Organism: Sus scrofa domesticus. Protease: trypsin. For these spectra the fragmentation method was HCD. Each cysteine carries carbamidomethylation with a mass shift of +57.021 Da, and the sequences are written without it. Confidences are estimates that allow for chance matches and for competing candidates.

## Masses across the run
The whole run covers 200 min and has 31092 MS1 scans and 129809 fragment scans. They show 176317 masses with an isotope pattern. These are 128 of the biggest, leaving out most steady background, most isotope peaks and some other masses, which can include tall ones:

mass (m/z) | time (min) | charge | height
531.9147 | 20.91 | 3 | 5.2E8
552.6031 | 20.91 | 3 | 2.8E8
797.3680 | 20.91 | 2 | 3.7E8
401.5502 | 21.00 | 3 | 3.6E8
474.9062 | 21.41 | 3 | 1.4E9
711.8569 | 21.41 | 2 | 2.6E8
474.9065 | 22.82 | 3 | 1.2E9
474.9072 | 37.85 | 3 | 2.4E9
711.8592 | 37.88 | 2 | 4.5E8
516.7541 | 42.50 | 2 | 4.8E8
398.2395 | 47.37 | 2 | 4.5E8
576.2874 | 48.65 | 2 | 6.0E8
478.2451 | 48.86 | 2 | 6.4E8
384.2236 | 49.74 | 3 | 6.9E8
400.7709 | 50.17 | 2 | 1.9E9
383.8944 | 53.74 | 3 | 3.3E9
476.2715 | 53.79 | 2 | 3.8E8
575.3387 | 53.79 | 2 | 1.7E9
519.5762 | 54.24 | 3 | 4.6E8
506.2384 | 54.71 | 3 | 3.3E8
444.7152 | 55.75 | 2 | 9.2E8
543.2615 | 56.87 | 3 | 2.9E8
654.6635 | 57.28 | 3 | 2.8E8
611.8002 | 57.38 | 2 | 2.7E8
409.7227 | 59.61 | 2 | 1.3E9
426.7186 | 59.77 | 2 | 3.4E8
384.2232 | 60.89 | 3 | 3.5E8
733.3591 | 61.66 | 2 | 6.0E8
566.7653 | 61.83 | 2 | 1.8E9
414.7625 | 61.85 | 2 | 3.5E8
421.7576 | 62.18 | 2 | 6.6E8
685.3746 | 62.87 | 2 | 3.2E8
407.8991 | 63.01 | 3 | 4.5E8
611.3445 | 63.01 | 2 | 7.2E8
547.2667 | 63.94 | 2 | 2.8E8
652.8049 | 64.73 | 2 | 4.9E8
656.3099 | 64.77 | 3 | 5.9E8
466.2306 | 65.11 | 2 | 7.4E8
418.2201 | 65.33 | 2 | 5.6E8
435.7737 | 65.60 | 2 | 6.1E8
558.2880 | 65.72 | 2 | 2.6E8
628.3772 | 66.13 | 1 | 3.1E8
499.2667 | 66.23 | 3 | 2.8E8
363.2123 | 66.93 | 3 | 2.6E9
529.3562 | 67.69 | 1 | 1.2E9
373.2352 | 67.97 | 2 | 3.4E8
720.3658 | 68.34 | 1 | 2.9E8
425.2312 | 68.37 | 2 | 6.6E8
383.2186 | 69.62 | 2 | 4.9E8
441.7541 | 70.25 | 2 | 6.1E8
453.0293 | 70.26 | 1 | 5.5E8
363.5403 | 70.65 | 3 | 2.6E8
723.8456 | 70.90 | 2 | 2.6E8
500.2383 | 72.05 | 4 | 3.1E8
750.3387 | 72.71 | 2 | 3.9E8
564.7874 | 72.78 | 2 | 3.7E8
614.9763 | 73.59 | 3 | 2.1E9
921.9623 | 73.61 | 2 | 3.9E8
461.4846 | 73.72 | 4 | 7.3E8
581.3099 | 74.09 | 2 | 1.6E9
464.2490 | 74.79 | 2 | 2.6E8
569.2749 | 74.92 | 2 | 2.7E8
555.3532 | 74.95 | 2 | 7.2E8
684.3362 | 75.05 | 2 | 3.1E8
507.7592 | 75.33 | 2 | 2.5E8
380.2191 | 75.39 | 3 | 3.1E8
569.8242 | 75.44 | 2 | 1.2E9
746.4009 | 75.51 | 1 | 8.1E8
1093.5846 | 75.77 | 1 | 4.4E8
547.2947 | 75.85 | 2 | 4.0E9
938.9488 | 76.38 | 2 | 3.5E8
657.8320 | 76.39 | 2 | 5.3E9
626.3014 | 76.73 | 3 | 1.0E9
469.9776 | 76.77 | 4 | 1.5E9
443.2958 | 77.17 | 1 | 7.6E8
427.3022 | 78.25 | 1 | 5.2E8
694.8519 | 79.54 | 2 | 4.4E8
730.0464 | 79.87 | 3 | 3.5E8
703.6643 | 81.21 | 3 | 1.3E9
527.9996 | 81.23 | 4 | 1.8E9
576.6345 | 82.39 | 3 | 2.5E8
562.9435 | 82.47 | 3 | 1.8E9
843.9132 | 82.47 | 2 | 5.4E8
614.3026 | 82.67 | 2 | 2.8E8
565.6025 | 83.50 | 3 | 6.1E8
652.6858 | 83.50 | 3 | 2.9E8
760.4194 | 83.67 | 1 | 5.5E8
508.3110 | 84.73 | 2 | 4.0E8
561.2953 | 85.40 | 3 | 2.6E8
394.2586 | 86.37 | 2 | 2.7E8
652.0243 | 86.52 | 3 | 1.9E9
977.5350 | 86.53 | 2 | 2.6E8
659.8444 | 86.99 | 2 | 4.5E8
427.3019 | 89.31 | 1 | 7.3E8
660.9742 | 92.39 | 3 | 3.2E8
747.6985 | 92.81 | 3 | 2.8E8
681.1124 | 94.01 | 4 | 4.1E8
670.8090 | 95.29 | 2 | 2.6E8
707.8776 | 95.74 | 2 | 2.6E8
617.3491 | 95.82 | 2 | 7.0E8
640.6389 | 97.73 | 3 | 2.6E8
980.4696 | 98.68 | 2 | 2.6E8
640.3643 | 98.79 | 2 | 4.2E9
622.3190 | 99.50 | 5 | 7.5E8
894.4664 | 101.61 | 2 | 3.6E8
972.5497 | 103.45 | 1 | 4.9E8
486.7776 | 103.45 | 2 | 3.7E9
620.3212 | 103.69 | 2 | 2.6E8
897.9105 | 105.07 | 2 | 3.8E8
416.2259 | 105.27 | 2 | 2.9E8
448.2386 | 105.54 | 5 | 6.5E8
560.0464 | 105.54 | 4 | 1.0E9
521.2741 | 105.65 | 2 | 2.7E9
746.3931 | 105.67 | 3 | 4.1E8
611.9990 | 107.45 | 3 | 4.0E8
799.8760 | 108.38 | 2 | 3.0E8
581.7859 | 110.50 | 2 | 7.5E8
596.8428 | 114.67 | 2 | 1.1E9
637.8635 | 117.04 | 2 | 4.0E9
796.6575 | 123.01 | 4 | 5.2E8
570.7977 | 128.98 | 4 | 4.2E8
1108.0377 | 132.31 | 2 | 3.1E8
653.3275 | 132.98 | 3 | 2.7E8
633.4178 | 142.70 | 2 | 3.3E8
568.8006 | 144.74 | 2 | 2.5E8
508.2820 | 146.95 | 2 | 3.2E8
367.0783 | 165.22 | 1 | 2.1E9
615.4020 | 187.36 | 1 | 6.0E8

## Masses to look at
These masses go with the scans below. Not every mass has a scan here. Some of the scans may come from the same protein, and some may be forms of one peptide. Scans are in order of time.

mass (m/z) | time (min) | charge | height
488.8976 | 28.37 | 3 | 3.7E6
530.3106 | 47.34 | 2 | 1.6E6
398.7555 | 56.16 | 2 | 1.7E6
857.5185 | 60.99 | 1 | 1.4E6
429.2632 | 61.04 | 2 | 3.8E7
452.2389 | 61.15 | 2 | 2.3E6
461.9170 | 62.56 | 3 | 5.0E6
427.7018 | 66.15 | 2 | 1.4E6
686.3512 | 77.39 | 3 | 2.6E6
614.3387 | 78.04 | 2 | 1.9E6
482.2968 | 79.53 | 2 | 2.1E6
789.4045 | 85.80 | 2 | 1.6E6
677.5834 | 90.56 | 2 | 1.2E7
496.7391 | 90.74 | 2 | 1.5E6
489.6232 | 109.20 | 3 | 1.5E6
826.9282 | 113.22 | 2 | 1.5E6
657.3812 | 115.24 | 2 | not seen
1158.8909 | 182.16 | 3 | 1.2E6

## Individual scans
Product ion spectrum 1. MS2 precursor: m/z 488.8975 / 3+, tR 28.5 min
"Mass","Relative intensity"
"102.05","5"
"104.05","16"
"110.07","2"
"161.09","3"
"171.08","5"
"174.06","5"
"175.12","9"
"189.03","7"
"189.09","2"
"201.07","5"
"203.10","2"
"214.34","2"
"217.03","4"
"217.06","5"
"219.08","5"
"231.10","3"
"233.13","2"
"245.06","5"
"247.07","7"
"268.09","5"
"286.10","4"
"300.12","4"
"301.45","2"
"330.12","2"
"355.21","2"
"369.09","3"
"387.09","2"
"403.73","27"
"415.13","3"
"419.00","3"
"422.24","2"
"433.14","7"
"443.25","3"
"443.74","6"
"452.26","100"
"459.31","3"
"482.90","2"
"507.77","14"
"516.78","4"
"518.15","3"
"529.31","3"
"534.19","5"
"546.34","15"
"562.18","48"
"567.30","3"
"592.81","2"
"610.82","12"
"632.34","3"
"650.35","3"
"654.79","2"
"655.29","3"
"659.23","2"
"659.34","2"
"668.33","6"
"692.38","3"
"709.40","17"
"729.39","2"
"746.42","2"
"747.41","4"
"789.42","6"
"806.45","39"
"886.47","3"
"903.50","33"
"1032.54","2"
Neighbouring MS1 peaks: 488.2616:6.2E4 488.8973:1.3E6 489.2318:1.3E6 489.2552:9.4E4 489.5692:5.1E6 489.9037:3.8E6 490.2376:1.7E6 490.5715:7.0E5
Marked peaks: {"y7²⁺": 452.26, "y7": 903.50, "y8-H2O²⁺": 507.77, "y10²⁺": 610.82, "y1": 175.12, "y7-NH3²⁺": 443.74, "y11²⁺": 668.33, "a1": 102.05, "y8²⁺": 516.78, "y7-H2O²⁺": 443.25, "y7-NH3": 886.47, "y9²⁺": 567.30, "y8": 1032.54, "p-H2O³⁺": 482.90}
Top hit: EDSTEAVECLRR (probable, 90%)
Protein: Carboxylesterase type B domain-containing protein (A0A8D1DRC1)

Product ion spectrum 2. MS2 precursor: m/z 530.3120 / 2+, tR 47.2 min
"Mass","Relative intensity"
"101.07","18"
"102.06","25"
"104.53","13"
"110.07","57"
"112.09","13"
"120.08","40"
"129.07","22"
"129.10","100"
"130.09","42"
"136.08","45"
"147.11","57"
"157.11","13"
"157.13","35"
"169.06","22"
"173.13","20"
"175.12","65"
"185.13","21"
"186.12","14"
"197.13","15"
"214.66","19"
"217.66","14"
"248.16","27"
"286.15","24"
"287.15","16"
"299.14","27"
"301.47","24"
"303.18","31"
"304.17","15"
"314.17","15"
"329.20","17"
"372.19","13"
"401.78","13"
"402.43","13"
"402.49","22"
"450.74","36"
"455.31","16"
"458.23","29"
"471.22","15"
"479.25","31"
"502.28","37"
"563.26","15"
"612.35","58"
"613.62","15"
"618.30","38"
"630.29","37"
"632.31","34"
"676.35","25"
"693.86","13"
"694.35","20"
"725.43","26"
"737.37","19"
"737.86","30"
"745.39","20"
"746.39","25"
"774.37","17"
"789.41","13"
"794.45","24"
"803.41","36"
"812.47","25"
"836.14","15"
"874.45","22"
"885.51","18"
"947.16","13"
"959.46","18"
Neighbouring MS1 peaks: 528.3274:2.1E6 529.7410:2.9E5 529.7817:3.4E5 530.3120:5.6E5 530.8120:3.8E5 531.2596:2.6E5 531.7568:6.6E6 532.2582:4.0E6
Marked peaks: {"y1-H2O": 129.10, "b5": 612.35, "y1": 147.11, "y1-NH3": 130.09, "y2": 248.16, "b6": 725.43, "b7": 812.47, "imm(E)": 102.06, "b7-H2O": 794.45, "y8-H2O": 885.51, "imm(R-NH3)": 112.09}
Top hit: RINVELSTK (likely, 75%) or other (unlikely, 25%)
Protein: RNA-binding protein 14 (RBM14, A0A4X1TIV0), if the peptide is right

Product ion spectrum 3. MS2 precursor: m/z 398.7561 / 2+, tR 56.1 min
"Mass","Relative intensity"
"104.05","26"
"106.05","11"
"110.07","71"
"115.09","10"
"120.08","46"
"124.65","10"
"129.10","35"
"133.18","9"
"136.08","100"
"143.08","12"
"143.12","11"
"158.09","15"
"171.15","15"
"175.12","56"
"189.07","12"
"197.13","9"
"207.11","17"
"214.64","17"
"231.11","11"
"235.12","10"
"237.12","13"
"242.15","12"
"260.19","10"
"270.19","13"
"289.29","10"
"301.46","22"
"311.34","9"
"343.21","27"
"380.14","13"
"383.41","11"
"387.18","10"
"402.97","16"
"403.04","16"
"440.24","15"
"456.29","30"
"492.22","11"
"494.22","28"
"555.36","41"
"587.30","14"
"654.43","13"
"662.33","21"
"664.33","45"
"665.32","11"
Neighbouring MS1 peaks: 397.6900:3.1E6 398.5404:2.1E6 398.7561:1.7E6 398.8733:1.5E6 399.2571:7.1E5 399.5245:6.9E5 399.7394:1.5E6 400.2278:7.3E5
Marked peaks: {"y1": 175.12, "y5": 555.36, "y4": 456.29, "y3": 343.21, "y1-NH3": 158.09, "y6": 654.43, "b2": 143.08, "b3": 242.15, "a2": 115.09}
Top hit: AAVVLPAR (confident, 99%)
Protein: KDEL motif-containing protein 1 isoform 1 (A0A480VW32)

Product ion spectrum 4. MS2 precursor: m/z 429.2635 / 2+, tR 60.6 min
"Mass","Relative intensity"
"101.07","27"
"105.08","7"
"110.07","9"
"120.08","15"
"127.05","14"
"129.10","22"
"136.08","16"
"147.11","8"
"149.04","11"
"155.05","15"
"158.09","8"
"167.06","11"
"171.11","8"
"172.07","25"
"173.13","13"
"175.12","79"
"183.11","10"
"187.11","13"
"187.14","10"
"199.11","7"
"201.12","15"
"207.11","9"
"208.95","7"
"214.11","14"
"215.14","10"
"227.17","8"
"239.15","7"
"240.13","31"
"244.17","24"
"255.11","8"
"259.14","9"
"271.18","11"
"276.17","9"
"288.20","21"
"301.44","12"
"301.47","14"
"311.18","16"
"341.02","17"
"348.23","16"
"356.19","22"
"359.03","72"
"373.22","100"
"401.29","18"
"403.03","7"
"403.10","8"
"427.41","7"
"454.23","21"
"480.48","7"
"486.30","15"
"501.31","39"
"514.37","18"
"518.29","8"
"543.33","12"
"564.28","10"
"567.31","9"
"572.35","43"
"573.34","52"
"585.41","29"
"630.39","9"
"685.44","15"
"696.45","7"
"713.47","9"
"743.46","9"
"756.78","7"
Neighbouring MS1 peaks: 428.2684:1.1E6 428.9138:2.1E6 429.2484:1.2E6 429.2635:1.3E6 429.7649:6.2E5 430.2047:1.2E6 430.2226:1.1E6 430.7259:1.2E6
Marked peaks: {"y1": 175.12, "y5": 585.41, "imm(Q)": 101.07, "y2": 288.20, "y4": 514.37, "y3": 401.29, "b2-H2O": 127.05, "y2-NH3": 271.18, "y6": 713.47, "y1-NH3": 158.09, "b3-H2O": 255.11}
Top hit: GSQAILLR (probable, 95%)
Protein: Laminin subunit beta-3 (A0A8D0Z488)

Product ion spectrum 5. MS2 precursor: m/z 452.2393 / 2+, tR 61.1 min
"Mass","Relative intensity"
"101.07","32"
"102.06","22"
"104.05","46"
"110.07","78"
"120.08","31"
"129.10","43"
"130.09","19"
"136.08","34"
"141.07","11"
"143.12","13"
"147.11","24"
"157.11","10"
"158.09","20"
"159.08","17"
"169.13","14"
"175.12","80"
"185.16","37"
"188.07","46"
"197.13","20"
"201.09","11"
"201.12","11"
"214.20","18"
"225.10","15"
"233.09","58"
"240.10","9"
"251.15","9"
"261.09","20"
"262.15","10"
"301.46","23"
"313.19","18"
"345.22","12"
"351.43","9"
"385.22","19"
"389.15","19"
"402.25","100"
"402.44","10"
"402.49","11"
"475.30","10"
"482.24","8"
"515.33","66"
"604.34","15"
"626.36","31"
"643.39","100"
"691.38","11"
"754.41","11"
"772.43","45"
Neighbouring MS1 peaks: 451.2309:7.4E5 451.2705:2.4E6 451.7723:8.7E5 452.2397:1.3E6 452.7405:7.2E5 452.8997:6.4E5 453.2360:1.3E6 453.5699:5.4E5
Marked peaks: {"y6": 643.39, "y4": 402.25, "y1": 175.12, "y5": 515.33, "a2": 233.09, "imm(M)": 104.05, "y7": 772.43, "imm(Q)": 101.07, "y6-NH3": 626.36, "imm(E)": 102.06, "y1-NH3": 158.09, "b2": 261.09, "y4-NH3": 385.22, "b3": 389.15, "y3": 345.22, "y7-H2O": 754.41, "y1-H2O": 157.11}
Top hit: MEQLGGLR (confident, 99%)
Protein: Laminin subunit beta-3 (A0A8D0Z488)

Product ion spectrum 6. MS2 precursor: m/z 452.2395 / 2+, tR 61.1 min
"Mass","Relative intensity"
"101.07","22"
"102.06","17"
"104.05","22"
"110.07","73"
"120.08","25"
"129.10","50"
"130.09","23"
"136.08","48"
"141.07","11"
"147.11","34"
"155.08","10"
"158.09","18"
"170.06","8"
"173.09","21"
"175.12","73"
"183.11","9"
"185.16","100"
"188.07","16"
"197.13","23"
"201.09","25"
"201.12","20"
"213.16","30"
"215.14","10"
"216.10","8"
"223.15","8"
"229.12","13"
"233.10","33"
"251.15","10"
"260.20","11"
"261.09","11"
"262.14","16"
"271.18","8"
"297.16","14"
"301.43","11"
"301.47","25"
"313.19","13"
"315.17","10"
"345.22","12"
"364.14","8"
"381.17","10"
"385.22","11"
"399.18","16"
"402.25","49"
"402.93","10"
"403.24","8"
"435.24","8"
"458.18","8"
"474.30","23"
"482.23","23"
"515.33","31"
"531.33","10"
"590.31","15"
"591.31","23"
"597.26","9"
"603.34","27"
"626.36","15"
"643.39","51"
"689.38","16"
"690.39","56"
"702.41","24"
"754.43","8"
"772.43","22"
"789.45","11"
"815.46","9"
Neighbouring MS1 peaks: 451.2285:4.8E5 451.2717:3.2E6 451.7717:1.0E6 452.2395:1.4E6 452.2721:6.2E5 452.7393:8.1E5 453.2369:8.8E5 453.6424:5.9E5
The same precursor as scan 5 and at about the same time. Shared peaks include scan 5's b2, y1, y3, y4, y5, y6 and y7.
Marked peaks: {"y1": 175.12, "y6": 643.39, "y4": 402.25, "a2": 233.10, "y5": 515.33, "y7": 772.43, "imm(M)": 104.05, "imm(Q)": 101.07, "y1-NH3": 158.09, "imm(E)": 102.06, "y6-NH3": 626.36, "y3": 345.22, "y4-NH3": 385.22, "b2": 261.09, "y2-NH3": 271.18}
Top hit: MEQLGGLR (confident, 99%)
Protein: Laminin subunit beta-3 (A0A8D0Z488)

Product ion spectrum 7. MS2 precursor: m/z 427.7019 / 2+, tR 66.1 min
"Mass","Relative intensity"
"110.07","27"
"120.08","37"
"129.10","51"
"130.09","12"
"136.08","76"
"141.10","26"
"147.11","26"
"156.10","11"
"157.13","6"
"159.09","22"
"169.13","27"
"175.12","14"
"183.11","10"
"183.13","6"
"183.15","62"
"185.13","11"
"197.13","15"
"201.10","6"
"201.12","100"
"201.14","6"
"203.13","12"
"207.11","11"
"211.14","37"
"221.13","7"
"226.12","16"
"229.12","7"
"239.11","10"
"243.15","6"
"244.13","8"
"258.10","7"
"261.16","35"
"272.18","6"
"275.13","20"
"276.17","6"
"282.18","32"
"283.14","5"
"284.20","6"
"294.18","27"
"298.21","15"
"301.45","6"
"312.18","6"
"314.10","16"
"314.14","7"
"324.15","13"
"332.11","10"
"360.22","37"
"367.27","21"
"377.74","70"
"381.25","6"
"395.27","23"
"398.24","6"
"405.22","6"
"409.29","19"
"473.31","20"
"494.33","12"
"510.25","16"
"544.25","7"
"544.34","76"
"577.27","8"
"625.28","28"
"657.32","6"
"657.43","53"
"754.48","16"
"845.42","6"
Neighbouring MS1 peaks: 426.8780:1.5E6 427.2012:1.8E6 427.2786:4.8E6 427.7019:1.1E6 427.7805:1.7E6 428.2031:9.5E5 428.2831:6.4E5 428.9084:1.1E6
Marked peaks: {"a2": 201.12, "y1-H2O": 129.10, "imm(F)": 120.08, "y5": 625.28, "y2": 294.18, "y1": 147.11, "y4": 510.25, "y1-NH3": 130.09, "b2": 229.12, "y3-H2O": 405.22}
Top hit: DIDSEFK as its M+1 isotope (possible, 50%) or other (possible, 50%)
Protein: Atlastin GTPase 3 (ATL3, A0A0B8RTX1), if the peptide is right

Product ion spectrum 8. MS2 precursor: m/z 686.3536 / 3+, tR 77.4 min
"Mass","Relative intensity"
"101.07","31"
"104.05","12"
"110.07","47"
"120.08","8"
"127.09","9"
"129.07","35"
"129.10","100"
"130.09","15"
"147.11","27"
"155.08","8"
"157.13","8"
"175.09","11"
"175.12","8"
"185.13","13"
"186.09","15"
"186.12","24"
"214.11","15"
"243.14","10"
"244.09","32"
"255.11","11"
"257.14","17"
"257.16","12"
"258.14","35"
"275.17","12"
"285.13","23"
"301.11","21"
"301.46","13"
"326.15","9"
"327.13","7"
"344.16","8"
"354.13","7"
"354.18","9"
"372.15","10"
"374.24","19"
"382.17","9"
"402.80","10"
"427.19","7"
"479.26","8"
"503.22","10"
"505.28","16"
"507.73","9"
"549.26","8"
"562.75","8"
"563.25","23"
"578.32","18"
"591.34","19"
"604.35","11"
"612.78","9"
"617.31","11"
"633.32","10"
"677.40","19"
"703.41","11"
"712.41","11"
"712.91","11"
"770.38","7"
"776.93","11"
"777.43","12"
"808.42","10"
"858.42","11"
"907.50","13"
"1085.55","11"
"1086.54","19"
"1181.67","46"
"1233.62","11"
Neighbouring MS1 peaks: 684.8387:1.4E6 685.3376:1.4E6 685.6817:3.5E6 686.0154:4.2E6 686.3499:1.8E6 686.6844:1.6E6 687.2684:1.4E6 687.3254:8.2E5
Marked peaks: {"y1-H2O": 129.10, "y11": 1181.67, "b2": 129.07, "y2-NH3": 258.14, "int AGD": 244.09, "a2": 101.07, "y1": 147.11, "b13²⁺": 563.25, "b4": 301.11, "y11²⁺": 591.34, "y3": 374.24, "y4": 505.28, "y1-NH3": 130.09, "b3": 186.09, "y2": 275.17, "y15²⁺ iso1": 777.43, "imm(M)": 104.05, "y6": 703.41, "y15²⁺": 776.93, "y14²⁺ iso1": 712.91, "y5": 604.35, "y14²⁺": 712.41, "b5": 372.15, "int GGK": 243.14, "b14²⁺": 612.78, "a5": 344.16, "int PGPVQ": 479.26, "b5-H2O": 354.13}
Top hit: GAGDAMEGGKPGPVQVVMVQK as its M+2 isotope (confident, 99%)
Protein: Atlastin GTPase 3 (ATL3, A0A0B8RTX1)

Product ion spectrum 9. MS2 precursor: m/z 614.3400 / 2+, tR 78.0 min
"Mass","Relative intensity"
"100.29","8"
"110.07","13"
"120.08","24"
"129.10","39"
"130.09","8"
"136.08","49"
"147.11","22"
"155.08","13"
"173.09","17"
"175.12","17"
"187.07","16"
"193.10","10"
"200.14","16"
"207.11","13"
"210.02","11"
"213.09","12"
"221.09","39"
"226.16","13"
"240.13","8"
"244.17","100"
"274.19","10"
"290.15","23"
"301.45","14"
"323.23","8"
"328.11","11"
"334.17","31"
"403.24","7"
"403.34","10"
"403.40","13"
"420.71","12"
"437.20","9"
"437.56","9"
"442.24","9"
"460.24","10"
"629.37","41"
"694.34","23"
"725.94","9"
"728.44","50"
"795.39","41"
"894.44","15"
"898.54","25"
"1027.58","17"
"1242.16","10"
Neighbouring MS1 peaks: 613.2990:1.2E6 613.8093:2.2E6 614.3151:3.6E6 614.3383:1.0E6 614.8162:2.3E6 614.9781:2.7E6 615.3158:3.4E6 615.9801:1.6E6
Marked peaks: {"y6": 728.44, "y5": 629.37, "y8": 898.54, "a2": 173.09, "y1": 175.12, "y9": 1027.58, "y2": 274.19}
Top hit: EAEGLVQQVVR (confident, 99%)
Protein: Laminin subunit beta-3 (A0A8D0Z488)
Probably mixed in: YGLVTYATDPK, charge 2, m/z 614.32; its peaks: y1 147.11, b2 221.09, y2 244.17, b3 334.17, y4 460.24, y6 694.34, y7 795.39

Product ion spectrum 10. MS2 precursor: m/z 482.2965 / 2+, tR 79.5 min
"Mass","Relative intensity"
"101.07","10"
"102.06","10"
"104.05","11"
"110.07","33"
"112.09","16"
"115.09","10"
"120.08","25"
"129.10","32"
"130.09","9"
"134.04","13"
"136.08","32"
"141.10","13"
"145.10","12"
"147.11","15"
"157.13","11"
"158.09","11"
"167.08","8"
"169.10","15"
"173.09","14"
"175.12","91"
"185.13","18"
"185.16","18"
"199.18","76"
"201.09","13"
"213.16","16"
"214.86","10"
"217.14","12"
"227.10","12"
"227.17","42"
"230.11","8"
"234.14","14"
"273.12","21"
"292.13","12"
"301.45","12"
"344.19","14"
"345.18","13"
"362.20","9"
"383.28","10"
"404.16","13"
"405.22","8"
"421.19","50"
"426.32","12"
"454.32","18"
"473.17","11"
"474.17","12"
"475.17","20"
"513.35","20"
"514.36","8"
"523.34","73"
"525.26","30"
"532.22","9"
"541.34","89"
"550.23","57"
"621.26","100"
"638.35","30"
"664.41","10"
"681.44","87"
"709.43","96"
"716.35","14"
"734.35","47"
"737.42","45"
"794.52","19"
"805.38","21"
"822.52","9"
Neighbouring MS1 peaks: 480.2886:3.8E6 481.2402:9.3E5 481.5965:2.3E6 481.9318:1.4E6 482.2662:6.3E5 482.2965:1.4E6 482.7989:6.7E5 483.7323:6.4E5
Marked peaks: {"a2": 199.18, "y6": 737.42, "b2": 227.17, "y1-H2O": 129.10, "imm(Y)": 136.08, "y5": 638.35, "y4": 525.26, "y1": 147.11, "y2": 234.14, "y3-H2O": 344.19, "y3-NH3": 345.18, "imm(Q)": 101.07, "y3": 362.20, "y1-NH3": 130.09}
Top hit: LLVLYQSK (confident, 99%)
Protein: Laminin subunit beta-3 (A0A8D0Z488)

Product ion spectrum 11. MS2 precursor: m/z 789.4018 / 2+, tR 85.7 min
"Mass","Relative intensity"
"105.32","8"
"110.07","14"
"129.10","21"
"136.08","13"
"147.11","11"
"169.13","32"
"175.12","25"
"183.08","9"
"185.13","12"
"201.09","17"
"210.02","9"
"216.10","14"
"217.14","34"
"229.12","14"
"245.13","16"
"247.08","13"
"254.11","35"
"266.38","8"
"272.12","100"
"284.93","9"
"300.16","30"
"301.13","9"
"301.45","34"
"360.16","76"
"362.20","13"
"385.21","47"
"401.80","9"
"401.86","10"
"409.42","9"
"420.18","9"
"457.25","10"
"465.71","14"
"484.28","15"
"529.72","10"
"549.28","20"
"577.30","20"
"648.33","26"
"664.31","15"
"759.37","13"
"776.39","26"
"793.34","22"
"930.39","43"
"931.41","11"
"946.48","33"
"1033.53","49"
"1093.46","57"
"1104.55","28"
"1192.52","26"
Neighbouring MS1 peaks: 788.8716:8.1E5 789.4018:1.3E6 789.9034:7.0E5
Marked peaks: {"b3": 360.16, "y10": 1033.53, "a2": 217.14, "y9": 946.48, "int DLA": 300.16, "y11": 1104.55, "y7": 776.39, "y6": 648.33, "y1-H2O": 129.10, "y5": 577.30, "b2": 245.13, "int ASG": 216.10, "y7-NH3": 759.37, "y3": 362.20, "y1": 147.11}
Top hit: LMDLASGIQASQSQK as its M+1 isotope (confident, 99%)
Protein: Laminin subunit beta-3 (A0A8D0Z488)

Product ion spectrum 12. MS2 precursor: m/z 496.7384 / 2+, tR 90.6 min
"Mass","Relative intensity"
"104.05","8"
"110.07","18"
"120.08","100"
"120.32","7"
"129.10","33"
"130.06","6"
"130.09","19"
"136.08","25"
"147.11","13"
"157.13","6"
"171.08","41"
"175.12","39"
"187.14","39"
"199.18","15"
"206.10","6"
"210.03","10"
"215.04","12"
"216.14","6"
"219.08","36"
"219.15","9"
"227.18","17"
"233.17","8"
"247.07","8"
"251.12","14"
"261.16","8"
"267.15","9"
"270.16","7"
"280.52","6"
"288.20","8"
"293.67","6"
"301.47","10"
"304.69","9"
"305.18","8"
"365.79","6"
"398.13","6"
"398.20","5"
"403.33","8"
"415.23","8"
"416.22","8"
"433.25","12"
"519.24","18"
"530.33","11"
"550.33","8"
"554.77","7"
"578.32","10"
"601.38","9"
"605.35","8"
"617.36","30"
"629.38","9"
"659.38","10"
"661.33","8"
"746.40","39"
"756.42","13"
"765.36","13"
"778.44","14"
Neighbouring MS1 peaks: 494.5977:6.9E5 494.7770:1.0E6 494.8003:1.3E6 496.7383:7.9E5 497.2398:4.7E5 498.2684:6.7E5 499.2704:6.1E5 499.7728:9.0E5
Marked peaks: {"y1": 175.12, "y6": 746.40, "a2": 219.08, "y5": 617.36, "y4": 530.33, "imm(M)": 104.05, "y2": 288.20, "b2": 247.07}
Top hit: DMESELLR (confident, 98%)
Protein: Laminin subunit beta-3 (A0A8D0Z488)

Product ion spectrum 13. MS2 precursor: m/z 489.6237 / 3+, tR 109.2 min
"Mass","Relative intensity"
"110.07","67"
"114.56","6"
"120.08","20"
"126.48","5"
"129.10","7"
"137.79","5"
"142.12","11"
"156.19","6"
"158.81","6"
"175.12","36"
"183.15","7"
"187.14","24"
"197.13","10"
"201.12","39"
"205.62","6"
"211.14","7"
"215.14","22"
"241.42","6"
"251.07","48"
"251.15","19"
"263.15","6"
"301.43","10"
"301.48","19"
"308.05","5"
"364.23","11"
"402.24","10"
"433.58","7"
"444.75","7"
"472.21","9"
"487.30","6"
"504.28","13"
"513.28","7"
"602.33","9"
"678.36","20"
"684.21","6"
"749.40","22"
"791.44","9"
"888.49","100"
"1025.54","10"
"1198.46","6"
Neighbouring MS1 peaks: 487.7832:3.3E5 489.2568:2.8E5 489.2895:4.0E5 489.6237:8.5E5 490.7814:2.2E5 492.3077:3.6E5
Marked peaks: {"y7": 888.49, "imm(H)": 110.07, "y1": 175.12, "a2": 187.14, "b2": 215.14, "imm(F)": 120.08, "y5": 678.36, "int LH": 251.15, "y8-H2O²⁺": 504.28, "int LLH": 364.23, "b2-H2O": 197.13, "y8": 1025.54, "y6": 791.44, "y7²⁺": 444.75, "int PI-CO": 183.15, "y8²⁺": 513.28, "int PI": 211.14}
Top hit: ITLLHPIIQFDR as its M+1 isotope (confident, 99%)
Protein: Thyroxine-binding globulin (SERPINA7, Q9TT35)

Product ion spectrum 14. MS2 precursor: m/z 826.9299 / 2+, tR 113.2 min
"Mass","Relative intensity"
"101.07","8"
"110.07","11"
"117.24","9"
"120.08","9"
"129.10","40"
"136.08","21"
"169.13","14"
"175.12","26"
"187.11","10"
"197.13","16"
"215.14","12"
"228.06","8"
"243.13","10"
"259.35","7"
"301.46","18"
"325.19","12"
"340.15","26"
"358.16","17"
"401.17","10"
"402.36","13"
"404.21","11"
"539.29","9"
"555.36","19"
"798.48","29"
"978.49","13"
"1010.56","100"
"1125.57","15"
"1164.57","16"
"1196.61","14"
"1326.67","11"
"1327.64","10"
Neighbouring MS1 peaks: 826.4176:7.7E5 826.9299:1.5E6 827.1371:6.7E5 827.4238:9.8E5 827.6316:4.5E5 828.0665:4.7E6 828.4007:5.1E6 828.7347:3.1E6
Marked peaks: {"y10": 1010.56, "y8": 798.48, "b3-H2O": 340.15, "y1": 175.12, "y5": 555.36, "b3": 358.16, "y11": 1125.57, "y12": 1196.61, "a2": 215.14, "b2": 243.13}
Top hit: ELDVADPDGSVPLGLR (confident, 99%)
Protein: Leiomodin-1 (A0A8D0XJK0)

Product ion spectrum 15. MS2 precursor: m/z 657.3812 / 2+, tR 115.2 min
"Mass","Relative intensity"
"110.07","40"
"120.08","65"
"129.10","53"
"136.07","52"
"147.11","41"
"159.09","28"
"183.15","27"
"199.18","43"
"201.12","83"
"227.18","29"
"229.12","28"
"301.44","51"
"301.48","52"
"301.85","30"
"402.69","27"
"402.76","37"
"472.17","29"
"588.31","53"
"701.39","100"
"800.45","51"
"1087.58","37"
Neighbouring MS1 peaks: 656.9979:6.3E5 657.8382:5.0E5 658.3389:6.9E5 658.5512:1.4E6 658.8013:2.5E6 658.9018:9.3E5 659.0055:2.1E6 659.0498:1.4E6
Marked peaks: {"y7": 701.39, "y6": 588.31, "y8": 800.45, "a2": 199.18, "y10": 1087.58, "b2": 227.18, "imm(W)": 159.09}
Top hit: LLTWVIGTASPR (probable, 90%)
Protein: Stalled ribosome sensor GCN1 (GCN1, A0A287B2G4)

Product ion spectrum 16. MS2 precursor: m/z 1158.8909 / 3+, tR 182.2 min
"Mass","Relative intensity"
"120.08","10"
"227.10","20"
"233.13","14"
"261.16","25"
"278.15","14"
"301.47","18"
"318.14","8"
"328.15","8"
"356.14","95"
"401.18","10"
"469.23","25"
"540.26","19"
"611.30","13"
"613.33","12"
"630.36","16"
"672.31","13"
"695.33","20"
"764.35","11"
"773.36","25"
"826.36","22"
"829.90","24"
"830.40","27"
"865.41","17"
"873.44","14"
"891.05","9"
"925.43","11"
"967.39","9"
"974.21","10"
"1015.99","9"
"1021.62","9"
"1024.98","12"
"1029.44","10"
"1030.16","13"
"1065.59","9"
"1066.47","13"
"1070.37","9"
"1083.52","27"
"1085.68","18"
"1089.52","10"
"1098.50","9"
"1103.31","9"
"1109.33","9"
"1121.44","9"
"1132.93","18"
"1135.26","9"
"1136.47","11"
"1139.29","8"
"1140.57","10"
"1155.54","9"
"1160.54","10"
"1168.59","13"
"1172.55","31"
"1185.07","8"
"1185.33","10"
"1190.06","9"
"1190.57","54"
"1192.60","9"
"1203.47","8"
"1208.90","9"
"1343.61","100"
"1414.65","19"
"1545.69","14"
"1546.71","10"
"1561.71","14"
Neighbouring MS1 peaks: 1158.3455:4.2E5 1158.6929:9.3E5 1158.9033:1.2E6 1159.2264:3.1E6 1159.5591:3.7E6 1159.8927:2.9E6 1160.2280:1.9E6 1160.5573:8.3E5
Marked peaks: {"y12": 1343.61, "int PEE": 356.14, "b12": 1190.57, "b12-H2O": 1172.55, "y10": 1083.52, "int PEEL": 469.23, "b2": 261.16, "y7": 826.36, "int PE": 227.10, "y6": 695.33, "y13": 1414.65, "int PEELA": 540.26, "b6": 630.36, "y14": 1561.71, "b15": 1545.69, "b9": 873.44, "y2": 278.15, "y12²⁺": 672.31, "y10-NH3": 1066.47, "int PEELAA": 611.30, "b6-NH3": 613.33, "y8": 925.43, "b11": 1089.52, "imm(F)": 120.08, "int PYG": 318.14, "int TPE": 328.15, "y22-NH3²⁺": 1185.07}
Top hit: IFVGNVDGADTTPEELAALFAPYGTVMSCAVMK (probable, 90%)
Protein: RNA-binding protein 14 (RBM14, A0A4X1TIV0)

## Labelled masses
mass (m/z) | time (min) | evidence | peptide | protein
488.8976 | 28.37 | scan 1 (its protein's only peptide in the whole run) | EDSTEAVECLRR | Carboxylesterase type B domain-containing protein (A0A8D1DRC1) (rests on one peptide)
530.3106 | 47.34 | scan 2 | RINVELSTK (uncertain) | RBM14, if the peptide is right
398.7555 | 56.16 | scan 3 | AAVVLPAR | KDEL motif-containing protein 1 isoform 1 (A0A480VW32)
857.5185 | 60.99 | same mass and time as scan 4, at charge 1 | GSQAILLR | Laminin subunit beta-3 (A0A8D0Z488)
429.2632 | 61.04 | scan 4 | GSQAILLR | Laminin subunit beta-3 (A0A8D0Z488)
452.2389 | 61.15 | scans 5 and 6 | MEQLGGLR | Laminin subunit beta-3 (A0A8D0Z488)
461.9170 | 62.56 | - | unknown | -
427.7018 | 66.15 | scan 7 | DIDSEFK as its M+1 isotope (only a guess) | ATL3, if the peptide is right
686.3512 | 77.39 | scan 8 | GAGDAMEGGKPGPVQVVMVQK as its M+2 isotope | ATL3
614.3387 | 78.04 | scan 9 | EAEGLVQQVVR | Laminin subunit beta-3 (A0A8D0Z488)
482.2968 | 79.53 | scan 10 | LLVLYQSK | Laminin subunit beta-3 (A0A8D0Z488)
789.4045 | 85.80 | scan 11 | LMDLASGIQASQSQK as its M+1 isotope | Laminin subunit beta-3 (A0A8D0Z488)
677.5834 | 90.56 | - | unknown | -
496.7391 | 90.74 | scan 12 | DMESELLR | Laminin subunit beta-3 (A0A8D0Z488)
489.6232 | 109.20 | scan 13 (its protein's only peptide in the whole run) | ITLLHPIIQFDR as its M+1 isotope | SERPINA7 (rests on one peptide)
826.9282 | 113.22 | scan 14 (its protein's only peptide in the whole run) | ELDVADPDGSVPLGLR | Leiomodin-1 (A0A8D0XJK0) (rests on one peptide)
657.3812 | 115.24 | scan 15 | LLTWVIGTASPR | GCN1
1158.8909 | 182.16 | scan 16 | IFVGNVDGADTTPEELAALFAPYGTVMSCAVMK | RBM14

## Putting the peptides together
- Scans 4, 5, 6, 9, 10, 11 and 12: 6 peptides of Laminin subunit beta-3 (A0A8D0Z488). These scans cover residues 193-207, 693-700, 749-759, 1034-1041 and 1129-1144 of its 1173 residues.